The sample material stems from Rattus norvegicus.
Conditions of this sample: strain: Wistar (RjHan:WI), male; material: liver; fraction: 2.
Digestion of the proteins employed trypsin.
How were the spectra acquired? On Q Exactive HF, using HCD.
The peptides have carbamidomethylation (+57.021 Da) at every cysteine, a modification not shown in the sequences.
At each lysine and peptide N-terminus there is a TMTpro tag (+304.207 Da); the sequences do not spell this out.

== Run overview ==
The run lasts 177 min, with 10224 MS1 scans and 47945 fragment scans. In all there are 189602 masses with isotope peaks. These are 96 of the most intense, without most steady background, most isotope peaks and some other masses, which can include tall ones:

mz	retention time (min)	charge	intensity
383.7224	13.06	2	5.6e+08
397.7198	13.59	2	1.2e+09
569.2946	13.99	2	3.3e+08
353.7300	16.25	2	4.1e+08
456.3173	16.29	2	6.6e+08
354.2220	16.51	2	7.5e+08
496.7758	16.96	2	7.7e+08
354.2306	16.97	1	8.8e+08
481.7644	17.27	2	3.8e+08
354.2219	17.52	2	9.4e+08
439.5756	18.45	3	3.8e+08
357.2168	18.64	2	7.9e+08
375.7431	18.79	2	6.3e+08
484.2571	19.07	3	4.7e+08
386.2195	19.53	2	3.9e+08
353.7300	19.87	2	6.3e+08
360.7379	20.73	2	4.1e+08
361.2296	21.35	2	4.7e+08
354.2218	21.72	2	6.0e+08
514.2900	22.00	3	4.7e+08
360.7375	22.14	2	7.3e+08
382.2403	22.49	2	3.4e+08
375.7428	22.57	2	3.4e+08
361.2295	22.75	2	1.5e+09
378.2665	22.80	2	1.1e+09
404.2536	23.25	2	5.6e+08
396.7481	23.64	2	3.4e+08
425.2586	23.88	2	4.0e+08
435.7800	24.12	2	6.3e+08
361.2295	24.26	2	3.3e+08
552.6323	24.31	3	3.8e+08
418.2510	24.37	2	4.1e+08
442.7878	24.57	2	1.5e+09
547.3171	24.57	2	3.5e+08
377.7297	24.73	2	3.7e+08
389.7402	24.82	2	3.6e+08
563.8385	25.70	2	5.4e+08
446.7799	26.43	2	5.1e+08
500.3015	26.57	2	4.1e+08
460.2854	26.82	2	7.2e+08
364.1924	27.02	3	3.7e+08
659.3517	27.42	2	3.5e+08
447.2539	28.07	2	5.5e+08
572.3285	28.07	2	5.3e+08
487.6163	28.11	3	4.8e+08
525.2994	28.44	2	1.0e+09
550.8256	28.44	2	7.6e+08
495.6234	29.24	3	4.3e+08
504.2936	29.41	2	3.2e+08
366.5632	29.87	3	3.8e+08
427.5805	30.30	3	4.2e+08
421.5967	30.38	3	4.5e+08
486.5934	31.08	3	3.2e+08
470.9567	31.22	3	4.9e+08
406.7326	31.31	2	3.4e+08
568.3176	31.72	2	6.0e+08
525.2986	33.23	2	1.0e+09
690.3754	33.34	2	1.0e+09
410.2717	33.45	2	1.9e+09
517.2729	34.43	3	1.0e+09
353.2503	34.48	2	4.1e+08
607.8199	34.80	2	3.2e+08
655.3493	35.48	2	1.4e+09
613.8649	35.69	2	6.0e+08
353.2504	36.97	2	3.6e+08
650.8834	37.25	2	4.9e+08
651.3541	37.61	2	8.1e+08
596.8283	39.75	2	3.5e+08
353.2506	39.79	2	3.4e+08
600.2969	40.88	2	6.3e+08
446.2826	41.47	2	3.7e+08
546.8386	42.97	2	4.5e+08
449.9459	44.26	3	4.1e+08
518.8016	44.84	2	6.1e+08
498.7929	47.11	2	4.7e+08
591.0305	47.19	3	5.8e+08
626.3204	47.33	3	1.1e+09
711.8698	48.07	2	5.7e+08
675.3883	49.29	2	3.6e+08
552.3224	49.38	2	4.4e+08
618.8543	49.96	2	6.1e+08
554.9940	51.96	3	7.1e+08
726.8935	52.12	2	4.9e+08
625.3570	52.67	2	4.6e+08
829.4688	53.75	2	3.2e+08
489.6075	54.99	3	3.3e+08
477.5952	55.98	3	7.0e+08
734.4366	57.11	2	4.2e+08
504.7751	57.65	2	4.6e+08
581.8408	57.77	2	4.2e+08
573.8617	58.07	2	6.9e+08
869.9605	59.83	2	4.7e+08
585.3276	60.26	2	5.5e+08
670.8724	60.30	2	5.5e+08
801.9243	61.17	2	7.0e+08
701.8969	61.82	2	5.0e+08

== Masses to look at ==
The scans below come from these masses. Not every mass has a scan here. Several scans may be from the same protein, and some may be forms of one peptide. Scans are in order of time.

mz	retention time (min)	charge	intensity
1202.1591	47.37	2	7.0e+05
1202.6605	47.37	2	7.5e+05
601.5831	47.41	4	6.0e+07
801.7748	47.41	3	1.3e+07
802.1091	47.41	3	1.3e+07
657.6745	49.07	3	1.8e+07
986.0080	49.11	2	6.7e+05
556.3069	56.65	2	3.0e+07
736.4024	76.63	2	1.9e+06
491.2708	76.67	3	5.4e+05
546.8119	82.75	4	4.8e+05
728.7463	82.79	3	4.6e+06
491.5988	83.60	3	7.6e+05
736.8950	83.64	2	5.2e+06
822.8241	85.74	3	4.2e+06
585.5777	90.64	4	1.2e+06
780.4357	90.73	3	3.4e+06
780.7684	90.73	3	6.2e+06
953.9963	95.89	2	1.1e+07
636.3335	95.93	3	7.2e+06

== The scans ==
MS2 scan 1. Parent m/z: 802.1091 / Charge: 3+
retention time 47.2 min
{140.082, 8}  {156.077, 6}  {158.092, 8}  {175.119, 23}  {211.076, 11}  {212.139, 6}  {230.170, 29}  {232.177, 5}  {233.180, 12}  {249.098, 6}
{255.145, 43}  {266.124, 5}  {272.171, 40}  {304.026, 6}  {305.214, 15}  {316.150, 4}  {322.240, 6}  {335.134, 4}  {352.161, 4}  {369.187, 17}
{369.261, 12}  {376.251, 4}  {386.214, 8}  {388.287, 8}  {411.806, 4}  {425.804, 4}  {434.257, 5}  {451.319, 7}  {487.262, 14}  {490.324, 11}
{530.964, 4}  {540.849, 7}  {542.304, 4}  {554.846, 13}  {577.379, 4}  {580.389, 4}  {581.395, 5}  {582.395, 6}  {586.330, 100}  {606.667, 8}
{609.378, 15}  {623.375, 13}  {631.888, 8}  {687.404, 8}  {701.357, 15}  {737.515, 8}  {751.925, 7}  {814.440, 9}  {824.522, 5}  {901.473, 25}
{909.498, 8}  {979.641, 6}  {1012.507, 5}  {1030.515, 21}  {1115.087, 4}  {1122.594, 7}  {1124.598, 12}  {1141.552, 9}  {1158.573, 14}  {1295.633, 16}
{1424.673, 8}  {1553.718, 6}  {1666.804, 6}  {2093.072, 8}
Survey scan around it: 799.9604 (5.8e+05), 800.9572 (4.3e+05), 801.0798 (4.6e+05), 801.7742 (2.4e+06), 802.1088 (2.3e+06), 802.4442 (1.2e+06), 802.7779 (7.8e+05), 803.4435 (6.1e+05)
Putative peptide: KIEEHQESLDVTNPR selected as M+1 (confidence 99%)
Annotation: y5 = 586.330 | y2-NH3 = 255.145 | y2 = 272.171 | y8 = 901.473 | y1 = 175.119 | y9 = 1030.515 | y3-NH3 = 369.187 | y11 = 1295.633 | y6 = 701.357 | cleaved tag = 305.214 | y10 = 1158.573 | y4 = 487.262 | b5²⁺ = 623.375 | b4²⁺ = 554.846 | b1²⁺ = 369.261 | b3²⁺ = 490.324 | y7 = 814.440 | y10-NH3 = 1141.552 | y1-NH3 = 158.092 | y12 = 1424.673 | y3 = 386.214 | b6²⁺ = 687.404 | b10²⁺ = 909.498 | b1 = 737.515 | b7²⁺ = 751.925 | y14 = 1666.804 | b3 = 979.641 | y13 = 1553.718 | internal HQ = 266.124 | y9-H2O = 1012.507 | b2²⁺ = 425.804 | internal SLD = 316.150

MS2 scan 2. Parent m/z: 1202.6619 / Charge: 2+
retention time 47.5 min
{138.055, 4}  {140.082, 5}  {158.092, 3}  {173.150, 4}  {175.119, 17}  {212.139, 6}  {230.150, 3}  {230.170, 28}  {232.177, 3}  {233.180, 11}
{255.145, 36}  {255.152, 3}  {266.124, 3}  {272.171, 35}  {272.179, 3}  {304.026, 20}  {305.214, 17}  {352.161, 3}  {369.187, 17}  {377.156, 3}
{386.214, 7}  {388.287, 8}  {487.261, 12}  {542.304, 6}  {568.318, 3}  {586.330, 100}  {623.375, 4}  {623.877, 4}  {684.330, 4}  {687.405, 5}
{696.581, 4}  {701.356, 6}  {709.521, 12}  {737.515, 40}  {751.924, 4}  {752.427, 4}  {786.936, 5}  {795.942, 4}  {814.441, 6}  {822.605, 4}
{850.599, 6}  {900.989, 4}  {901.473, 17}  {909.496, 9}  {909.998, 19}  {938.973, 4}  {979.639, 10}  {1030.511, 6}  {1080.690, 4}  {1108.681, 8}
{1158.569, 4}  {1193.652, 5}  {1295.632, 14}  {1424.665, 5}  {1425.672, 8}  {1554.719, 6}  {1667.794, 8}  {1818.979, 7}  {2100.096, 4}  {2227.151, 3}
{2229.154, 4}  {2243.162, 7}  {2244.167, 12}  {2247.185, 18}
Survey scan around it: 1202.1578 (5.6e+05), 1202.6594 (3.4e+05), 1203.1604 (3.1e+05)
Putative peptide: KIEEHQESLDVTNPR selected as M+1 (confidence 99%)
Annotation: y5 = 586.330 | b1 = 737.515 | y2-NH3 = 255.145 | y2 = 272.171 | b10²⁺+i = 909.998 | y3-NH3 = 369.187 | y1 = 175.119 | y8 = 901.473 | cleaved tag = 305.214 | y11 = 1295.632 | y4 = 487.261 | a1 = 709.521 | b3 = 979.639 | b10²⁺ = 909.496 | b4 = 1108.681 | y12+i = 1425.672 | y3 = 386.214 | b2 = 850.599 | y6 = 701.356 | y7 = 814.441 | y9 = 1030.511 | y12 = 1424.665 | prec-NH3²⁺ = 1193.652 | a4 = 1080.690 | b7²⁺+i = 752.427 | y6-NH3 = 684.330 | y10 = 1158.569 | b7²⁺ = 751.924 | b10-NH3²⁺ = 900.989 | a2 = 822.605 | y5-H2O = 568.318 | y1-NH3 = 158.092 | internal HQ = 266.124

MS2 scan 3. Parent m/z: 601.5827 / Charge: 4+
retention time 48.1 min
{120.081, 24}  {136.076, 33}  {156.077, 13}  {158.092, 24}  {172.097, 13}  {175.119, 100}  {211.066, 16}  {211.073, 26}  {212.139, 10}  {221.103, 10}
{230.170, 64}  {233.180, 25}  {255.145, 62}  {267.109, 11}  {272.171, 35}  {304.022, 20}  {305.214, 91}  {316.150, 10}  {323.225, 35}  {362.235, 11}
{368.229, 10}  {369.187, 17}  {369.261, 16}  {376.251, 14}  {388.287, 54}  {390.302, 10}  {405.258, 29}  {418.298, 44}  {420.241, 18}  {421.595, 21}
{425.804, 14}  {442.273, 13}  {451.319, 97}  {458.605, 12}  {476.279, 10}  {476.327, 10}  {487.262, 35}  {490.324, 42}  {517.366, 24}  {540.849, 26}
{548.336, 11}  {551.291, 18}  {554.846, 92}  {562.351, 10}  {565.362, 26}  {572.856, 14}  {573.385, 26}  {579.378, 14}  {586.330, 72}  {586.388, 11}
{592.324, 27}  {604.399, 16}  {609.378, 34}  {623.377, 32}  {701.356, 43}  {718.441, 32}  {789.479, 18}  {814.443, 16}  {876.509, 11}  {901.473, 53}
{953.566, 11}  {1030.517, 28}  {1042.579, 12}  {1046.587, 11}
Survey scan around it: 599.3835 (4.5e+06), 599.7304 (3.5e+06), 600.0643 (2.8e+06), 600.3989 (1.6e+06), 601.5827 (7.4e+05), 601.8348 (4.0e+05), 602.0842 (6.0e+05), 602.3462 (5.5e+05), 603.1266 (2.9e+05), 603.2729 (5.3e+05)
Putative peptide: KIEEHQESLDVTNPR (confidence 99%)
Annotation: y1 = 175.119 | b4²⁺ = 554.846 | cleaved tag = 305.214 | y5 = 586.330 | y2-NH3 = 255.145 | y8 = 901.473 | y6 = 701.356 | b3²⁺ = 490.324 | y4 = 487.262 | y2 = 272.171 | b5²⁺ = 623.377 | y9 = 1030.517 | y1-NH3 = 158.092 | y3-NH3 = 369.187 | b1²⁺ = 369.261 | y7 = 814.443 | b2²⁺ = 425.804 | b6³⁺ = 458.605 | internal SLD = 316.150

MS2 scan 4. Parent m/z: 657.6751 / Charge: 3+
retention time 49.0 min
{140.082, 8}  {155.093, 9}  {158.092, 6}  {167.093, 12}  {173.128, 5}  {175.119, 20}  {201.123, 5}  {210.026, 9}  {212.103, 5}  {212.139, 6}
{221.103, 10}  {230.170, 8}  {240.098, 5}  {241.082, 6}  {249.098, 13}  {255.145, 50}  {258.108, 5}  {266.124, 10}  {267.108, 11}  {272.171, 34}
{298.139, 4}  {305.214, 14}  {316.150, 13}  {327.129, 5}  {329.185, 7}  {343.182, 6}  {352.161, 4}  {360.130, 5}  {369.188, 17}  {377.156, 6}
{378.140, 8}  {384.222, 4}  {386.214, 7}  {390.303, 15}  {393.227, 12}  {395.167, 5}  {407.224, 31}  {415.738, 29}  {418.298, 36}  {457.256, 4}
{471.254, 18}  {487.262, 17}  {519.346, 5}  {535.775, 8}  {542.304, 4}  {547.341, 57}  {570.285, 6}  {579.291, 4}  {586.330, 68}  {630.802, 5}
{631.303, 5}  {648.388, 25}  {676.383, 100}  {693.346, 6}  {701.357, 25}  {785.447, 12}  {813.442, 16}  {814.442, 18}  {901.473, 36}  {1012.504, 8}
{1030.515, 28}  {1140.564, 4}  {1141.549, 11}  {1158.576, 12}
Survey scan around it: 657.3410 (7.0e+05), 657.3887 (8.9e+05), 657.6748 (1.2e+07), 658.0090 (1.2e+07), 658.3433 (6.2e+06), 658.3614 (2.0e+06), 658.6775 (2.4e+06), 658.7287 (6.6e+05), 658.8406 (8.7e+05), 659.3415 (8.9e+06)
Against scan 3, this peptide measures about 432.30 Da lighter. Recurring here: that scan's y1, y2, y4, y5, y6, y7, y8 and y9. Moved by the same mass, divided by the ion's charge: that scan's b5²⁺ to 407.224 (b4²⁺ here).
Putative peptide: IEEHQESLDVTNPR (confidence 99%)
Annotation: b3 = 676.383 | y5 = 586.330 | b2 = 547.341 | y2-NH3 = 255.145 | b1 = 418.298 | y8 = 901.473 | y2 = 272.171 | b4²⁺ = 407.224 | y9 = 1030.515 | y6 = 701.357 | a3 = 648.388 | y1 = 175.119 | b5²⁺ = 471.254 | y7 = 814.442 | y4 = 487.262 | y3-NH3 = 369.188 | b4 = 813.442 | a1 = 390.303 | cleaved tag = 305.214 | internal EH-H2O = 249.098 | internal SLD = 316.150 | a4 = 785.447 | y10 = 1158.576 | y10-NH3 = 1141.549 | internal EH = 267.108 | internal HQ = 266.124 | b6²⁺ = 535.775 | y9-H2O = 1012.504 | y3 = 386.214 | y1-NH3 = 158.092 | b7-H2O²⁺ = 570.285 | internal EHQ-H2O = 377.156 | b9²⁺ = 693.346 | internal NP = 212.103 | internal SL-CO = 173.128 | internal EHQ = 395.167 | a2 = 519.346 | internal QE = 258.108 | internal QE-H2O = 240.098 | internal SL = 201.123 | b7²⁺ = 579.291 | internal SLD-H2O = 298.139

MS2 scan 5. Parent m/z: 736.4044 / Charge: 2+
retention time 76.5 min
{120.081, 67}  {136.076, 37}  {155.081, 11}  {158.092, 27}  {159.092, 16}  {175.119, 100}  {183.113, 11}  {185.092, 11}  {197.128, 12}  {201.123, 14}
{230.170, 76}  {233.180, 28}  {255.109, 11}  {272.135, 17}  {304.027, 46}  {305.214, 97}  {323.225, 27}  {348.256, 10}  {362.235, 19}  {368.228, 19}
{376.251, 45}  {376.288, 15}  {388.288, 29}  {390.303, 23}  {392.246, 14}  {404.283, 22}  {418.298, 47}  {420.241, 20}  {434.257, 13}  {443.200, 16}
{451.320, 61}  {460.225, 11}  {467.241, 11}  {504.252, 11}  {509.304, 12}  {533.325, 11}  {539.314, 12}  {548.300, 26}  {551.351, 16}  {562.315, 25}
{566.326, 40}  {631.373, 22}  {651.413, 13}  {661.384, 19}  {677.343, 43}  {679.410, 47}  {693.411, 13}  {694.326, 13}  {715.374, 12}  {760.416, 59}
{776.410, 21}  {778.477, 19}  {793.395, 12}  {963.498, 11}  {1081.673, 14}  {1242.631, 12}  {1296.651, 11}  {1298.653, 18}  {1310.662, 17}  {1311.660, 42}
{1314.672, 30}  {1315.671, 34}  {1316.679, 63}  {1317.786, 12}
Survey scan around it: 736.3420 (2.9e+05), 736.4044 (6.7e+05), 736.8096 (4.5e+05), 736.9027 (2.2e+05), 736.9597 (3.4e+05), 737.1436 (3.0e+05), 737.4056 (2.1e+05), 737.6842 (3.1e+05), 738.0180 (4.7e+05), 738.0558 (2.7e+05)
Putative peptide: GFGIVFSNGNR (confidence 99%)
Annotation: y1 = 175.119 | cleaved tag = 305.214 | immonium F = 120.081 | b4 = 679.410 | b3 = 566.326 | y1-NH3 = 158.092 | b1 = 362.235 | b5 = 778.477 | y2-NH3 = 272.135 | y4-NH3 = 443.200 | a4 = 651.413 | y6 = 694.326 | y7 = 793.395 | b2 = 509.304 | y9 = 963.498 | y4 = 460.225

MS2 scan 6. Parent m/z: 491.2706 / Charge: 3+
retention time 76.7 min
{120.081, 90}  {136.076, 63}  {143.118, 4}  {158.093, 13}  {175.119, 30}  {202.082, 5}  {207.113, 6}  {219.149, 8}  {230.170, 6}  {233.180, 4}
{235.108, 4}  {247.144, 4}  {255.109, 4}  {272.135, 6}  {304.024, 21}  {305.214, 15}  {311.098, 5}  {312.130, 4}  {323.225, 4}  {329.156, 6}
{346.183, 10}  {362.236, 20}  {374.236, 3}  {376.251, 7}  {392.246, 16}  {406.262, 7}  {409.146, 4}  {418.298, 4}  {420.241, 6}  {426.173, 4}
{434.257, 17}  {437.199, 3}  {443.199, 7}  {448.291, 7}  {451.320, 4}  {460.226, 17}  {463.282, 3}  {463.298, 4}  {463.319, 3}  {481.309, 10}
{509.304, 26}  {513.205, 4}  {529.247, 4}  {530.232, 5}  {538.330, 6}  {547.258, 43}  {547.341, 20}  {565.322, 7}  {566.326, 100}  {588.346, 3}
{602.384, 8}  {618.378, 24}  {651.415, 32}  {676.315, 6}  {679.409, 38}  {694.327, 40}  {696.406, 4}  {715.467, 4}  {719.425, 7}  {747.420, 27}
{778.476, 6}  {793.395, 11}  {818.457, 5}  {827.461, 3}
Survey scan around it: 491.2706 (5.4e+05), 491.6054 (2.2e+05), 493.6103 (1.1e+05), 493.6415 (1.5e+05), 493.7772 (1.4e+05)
The same neutral mass as scan 5, at another charge and at about the same time. Recurring here: that scan's b2, b3, b4, b5, y1, y4, y6 and y7.
Putative peptide: GFGIVFSNGNR (confidence 99%)
Annotation: b3 = 566.326 | immonium F = 120.081 | y5 = 547.258 | y6 = 694.327 | b4 = 679.409 | a4 = 651.415 | y1 = 175.119 | b2 = 509.304 | b1 = 362.236 | y4 = 460.226 | cleaved tag = 305.214 | y1-NH3 = 158.093 | y7 = 793.395 | y3 = 346.183 | a2 = 481.309 | internal VF-CO = 219.149 | y4-NH3 = 443.199 | y3-NH3 = 329.156 | b5 = 778.476 | internal FS-CO = 207.113 | y2-NH3 = 272.135 | a3 = 538.330 | y6-H2O = 676.315 | internal SN = 202.082 | y5-NH3 = 530.232 | internal VF = 247.144 | y5-H2O = 529.247 | internal FS = 235.108

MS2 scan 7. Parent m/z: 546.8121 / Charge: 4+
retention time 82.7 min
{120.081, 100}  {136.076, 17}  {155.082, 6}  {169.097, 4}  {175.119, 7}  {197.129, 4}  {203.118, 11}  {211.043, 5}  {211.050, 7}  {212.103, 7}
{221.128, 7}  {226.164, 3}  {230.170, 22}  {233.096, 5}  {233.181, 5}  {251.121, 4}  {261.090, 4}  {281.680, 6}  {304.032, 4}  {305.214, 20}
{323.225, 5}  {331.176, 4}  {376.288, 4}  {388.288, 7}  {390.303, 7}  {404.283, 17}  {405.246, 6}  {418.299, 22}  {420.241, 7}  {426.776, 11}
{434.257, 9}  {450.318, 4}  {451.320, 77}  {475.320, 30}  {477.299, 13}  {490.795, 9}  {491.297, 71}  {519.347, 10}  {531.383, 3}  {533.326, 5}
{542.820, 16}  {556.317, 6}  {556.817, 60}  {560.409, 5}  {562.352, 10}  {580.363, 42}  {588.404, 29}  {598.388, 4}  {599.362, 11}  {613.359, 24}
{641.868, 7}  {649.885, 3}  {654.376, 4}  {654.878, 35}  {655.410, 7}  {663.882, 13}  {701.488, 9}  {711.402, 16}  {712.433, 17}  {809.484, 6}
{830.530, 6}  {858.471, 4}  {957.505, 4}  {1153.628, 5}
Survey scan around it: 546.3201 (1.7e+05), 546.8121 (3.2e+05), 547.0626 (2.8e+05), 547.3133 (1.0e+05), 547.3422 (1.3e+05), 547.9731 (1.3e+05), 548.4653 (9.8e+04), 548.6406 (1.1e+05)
Putative peptide: DKEMLTFMEK (confidence 99%)
Annotation: immonium F = 120.081 | y1 = 451.320 | b3²⁺ = 491.297 | b4²⁺ = 556.817 | y2 = 580.363 | b6-H2O²⁺ = 654.878 | b5²⁺ = 613.359 | cleaved tag = 305.214 | y3 = 711.402 | b6²⁺ = 663.882 | b2²⁺ = 426.776 | y2-H2O = 562.352 | b1 = 420.241 | y2-H2O²⁺ = 281.680 | internal EM-CO = 233.096 | internal EM = 261.090 | y4 = 858.471 | y1²⁺ = 226.164
Apparently also in the isolation window: VAIIEPGGFK/3 at m/z 547.01, with b2 = 475.320 | b3 = 588.404 | y2 = 598.388 | y3 = 655.410 | b4 = 701.488 | y4 = 712.433 | y5 = 809.484 | b5 = 830.530

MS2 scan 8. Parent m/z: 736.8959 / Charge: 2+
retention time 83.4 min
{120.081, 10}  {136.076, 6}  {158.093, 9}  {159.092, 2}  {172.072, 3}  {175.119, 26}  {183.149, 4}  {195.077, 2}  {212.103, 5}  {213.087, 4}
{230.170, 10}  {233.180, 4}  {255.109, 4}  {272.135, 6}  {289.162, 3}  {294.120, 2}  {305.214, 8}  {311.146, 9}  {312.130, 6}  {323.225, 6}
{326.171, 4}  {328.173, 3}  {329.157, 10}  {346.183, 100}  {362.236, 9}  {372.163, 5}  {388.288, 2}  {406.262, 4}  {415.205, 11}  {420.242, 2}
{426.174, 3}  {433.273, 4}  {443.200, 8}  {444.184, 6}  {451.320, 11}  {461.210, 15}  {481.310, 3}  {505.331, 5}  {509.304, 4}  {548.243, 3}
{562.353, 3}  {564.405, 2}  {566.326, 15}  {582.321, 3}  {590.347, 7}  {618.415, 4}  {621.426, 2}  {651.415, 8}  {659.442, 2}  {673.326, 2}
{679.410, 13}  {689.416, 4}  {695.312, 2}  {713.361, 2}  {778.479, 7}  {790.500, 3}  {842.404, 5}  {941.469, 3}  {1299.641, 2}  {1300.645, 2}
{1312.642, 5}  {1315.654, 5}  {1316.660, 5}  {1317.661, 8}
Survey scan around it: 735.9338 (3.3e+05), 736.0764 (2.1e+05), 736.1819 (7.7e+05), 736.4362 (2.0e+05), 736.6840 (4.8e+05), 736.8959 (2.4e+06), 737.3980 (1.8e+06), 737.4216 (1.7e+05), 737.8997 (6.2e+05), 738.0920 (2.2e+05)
Against scan 5, this peptide measures about 0.98 Da heavier. Recurring here: scan 5's b1, b2, b3, b4, b5 and y1. Moved by the same mass: that scan's y4 to 461.210, y6 to 695.312.
Putative peptide: GFGIVFSN(+0.98)GNR (confidence 99%)
Annotation: y3 = 346.183 | y1 = 175.119 | b3 = 566.326 | y4 = 461.210 | b4 = 679.410 | immonium F = 120.081 | y3-NH3 = 329.157 | y1-NH3 = 158.093 | b1 = 362.236 | a4 = 651.415 | cleaved tag = 305.214 | y4-H2O = 443.200 | b5 = 778.479 | y2-NH3 = 272.135 | y4-NH3 = 444.184 | b2 = 509.304 | internal GN = 172.072 | y5 = 548.243 | a2 = 481.310 | y2 = 289.162 | y3-H2O = 328.173 | y6 = 695.312

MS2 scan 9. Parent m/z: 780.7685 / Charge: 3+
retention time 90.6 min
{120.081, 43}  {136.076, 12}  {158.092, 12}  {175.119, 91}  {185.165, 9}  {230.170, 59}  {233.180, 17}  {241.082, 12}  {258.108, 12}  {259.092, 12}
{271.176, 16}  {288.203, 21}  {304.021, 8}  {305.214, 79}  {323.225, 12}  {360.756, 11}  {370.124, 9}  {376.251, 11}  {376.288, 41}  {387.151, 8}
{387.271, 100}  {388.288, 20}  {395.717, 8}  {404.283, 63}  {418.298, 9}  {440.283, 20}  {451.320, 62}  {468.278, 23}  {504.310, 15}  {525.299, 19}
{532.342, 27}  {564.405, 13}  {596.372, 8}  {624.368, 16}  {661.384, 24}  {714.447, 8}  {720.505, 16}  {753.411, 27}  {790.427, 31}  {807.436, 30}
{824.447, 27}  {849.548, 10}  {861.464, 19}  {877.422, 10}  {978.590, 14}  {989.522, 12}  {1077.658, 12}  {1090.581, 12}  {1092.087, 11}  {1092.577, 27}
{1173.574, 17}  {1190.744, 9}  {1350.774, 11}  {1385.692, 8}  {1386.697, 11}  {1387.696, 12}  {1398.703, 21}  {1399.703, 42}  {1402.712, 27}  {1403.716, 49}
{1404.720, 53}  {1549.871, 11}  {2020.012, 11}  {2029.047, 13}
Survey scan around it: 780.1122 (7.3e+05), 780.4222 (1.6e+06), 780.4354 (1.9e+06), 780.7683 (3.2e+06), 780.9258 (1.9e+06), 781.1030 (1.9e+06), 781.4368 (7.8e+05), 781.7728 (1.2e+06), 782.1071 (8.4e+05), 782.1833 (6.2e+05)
Putative peptide: VQEEAQCLVEELRK selected as M+1 (confidence 98%)
Annotation: cleaved tag = 305.214 | b1 = 404.283 | y1 = 451.320 | a1 = 376.288 | b4 = 790.427 | b2 = 532.342 | b3 = 661.384 | b5 = 861.464 | y3 = 720.505 | y5 = 978.590 | b6 = 989.522 | y6 = 1077.658 | y10 = 1549.871 | y3²⁺ = 360.756 | y8 = 1350.774 | y4 = 849.548 | y7 = 1190.744 | internal QEE = 387.151

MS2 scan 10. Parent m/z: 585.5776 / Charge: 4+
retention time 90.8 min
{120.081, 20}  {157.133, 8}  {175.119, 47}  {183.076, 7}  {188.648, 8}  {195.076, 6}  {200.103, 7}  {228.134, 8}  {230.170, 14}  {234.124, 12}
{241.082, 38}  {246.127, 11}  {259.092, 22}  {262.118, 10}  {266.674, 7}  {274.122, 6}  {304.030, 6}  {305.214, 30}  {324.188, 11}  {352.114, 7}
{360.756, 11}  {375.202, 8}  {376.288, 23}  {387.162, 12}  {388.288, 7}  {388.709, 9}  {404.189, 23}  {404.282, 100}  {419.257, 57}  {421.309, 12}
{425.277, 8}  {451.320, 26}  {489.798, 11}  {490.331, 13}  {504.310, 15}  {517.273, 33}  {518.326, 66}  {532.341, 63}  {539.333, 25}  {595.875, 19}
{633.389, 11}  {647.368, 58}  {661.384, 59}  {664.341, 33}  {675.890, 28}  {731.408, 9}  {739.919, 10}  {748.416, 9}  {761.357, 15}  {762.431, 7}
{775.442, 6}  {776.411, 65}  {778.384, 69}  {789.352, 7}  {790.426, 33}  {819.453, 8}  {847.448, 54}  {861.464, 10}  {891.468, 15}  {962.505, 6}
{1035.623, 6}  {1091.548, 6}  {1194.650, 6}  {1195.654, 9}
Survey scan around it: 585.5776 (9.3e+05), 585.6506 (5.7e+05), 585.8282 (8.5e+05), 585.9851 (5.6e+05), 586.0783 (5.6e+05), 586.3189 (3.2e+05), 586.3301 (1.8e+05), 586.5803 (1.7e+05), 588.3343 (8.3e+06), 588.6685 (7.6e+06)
Putative peptide: VQEEAQCLVEELRK (confidence 99%)
Annotation: b1 = 404.282 | b2 = 532.341 | b3 = 661.384 | b4 = 790.426 | cleaved tag = 305.214 | y8²⁺ = 675.890 | y1 = 451.320 | y6²⁺ = 539.333 | a1 = 376.288 | y7²⁺ = 595.875 | a3 = 633.389 | y3²⁺ = 360.756 | y5²⁺ = 489.798 | y9²⁺ = 739.919 | b5 = 861.464 | y9-NH3²⁺ = 731.408 | y4²⁺ = 425.277 | a4 = 762.431 | y10²⁺ = 775.442

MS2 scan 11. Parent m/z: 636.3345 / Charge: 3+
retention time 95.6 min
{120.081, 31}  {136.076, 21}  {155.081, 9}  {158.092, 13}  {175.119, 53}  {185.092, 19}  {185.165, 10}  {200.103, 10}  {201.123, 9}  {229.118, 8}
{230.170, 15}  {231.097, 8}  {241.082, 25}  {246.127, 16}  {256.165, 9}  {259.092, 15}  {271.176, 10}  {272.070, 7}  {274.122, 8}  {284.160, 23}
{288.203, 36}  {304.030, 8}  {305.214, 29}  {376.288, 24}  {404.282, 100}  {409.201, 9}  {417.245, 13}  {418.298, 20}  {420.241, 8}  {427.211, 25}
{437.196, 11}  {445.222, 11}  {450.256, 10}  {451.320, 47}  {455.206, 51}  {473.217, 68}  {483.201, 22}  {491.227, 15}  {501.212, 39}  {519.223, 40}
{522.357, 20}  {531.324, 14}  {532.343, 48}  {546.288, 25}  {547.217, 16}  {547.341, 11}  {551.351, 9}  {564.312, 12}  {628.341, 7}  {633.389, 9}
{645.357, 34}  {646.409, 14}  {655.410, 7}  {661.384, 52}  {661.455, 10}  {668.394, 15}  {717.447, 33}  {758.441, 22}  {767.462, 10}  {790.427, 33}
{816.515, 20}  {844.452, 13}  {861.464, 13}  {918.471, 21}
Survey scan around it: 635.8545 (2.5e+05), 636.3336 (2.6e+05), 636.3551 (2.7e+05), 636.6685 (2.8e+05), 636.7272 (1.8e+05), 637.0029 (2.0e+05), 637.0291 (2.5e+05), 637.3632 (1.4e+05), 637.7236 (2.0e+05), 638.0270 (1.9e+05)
Relative to scan 10, this peptide measures about 432.30 Da lighter. The peaks in common include that scan's b1, b2, b3, b4 and b5.
Putative peptide: VQEEAQCLVEELR (confidence 99%)
Annotation: b1 = 404.282 | internal AQCL = 473.217 | y1 = 175.119 | b3 = 661.384 | b2 = 532.343 | y2 = 288.203 | y5 = 645.357 | b4 = 790.427 | cleaved tag = 305.214 | y4 = 546.288 | a1 = 376.288 | y6 = 758.441 | y7 = 918.471 | b5 = 861.464 | y1-NH3 = 158.092 | y3 = 417.245 | y2-NH3 = 271.176 | a3 = 633.389

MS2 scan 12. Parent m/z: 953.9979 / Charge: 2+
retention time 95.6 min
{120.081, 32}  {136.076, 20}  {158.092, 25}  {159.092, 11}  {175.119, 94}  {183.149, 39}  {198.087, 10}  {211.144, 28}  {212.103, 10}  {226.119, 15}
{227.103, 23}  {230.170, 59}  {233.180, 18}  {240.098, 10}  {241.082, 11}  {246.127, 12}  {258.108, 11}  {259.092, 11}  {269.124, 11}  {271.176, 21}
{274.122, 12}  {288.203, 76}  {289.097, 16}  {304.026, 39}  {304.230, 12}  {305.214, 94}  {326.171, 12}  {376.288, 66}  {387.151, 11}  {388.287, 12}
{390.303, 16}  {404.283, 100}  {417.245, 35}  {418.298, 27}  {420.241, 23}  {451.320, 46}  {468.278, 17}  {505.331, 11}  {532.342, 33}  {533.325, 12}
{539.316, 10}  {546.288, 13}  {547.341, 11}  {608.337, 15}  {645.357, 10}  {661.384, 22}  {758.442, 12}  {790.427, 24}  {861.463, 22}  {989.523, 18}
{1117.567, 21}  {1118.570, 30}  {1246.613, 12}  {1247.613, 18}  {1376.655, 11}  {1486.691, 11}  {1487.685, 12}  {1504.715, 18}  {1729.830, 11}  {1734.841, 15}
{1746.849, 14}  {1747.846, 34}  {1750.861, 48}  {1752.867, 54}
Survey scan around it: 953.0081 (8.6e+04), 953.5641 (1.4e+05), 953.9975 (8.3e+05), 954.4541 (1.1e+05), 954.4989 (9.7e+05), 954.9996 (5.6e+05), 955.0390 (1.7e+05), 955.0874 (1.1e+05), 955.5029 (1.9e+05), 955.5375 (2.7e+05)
The same neutral mass as scan 11, at another charge and at about the same time. Shared peaks include that scan's b4, b5, y1, y2, y3, y4, y5 and y6.
Putative peptide: VQEEAQCLVEELR (confidence 99%)
Annotation: b1 = 404.283 | cleaved tag = 305.214 | y1 = 175.119 | y2 = 288.203 | a1 = 376.288 | y3 = 417.245 | b2 = 532.342 | y1-NH3 = 158.092 | b4 = 790.427 | b3 = 661.384 | b5 = 861.463 | y9 = 1117.567 | y2-NH3 = 271.176 | b6 = 989.523 | y4 = 546.288 | y12-NH3+i = 1487.685 | y10 = 1246.613 | y6 = 758.442 | internal QEE = 387.151 | y12-NH3 = 1486.691 | y5 = 645.357

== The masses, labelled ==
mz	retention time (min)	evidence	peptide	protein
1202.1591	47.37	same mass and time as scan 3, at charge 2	KIEEHQESLDVTNPR	Cyp2c7
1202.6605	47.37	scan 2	KIEEHQESLDVTNPR selected as M+1	Cyp2c7
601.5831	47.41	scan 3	KIEEHQESLDVTNPR	Cyp2c7
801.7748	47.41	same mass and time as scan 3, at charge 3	KIEEHQESLDVTNPR	Cyp2c7
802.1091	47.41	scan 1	KIEEHQESLDVTNPR selected as M+1	Cyp2c7
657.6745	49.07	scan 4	IEEHQESLDVTNPR	Cyp2c7
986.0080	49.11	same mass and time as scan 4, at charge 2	IEEHQESLDVTNPR	Cyp2c7
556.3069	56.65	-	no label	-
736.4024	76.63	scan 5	GFGIVFSNGNR	Cyp2c7
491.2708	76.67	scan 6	GFGIVFSNGNR	Cyp2c7
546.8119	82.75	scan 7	DKEMLTFMEK	Cyp2c7
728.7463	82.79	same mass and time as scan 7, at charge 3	DKEMLTFMEK	Cyp2c7
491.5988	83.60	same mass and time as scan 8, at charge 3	GFGIVFSN(+0.98)GNR	Cyp2c7
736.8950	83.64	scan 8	GFGIVFSN(+0.98)GNR	Cyp2c7
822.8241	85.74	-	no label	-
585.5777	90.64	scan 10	VQEEAQCLVEELRK	Cyp2c7
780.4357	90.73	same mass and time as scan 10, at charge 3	VQEEAQCLVEELRK	Cyp2c7
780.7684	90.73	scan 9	VQEEAQCLVEELRK selected as M+1	Cyp2c7
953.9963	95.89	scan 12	VQEEAQCLVEELR	Cyp2c7
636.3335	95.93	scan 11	VQEEAQCLVEELR	Cyp2c7

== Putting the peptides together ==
- Scans 1, 2, 3, 4, 5, 6, 7, 8, 9, 10, 11 and 12: 6 peptides of Cytochrome P450 2C7 (Cyp2c7, P05179). These scans cover residues 109-119, 145-158, 191-200 and 247-261 of its 490 residues.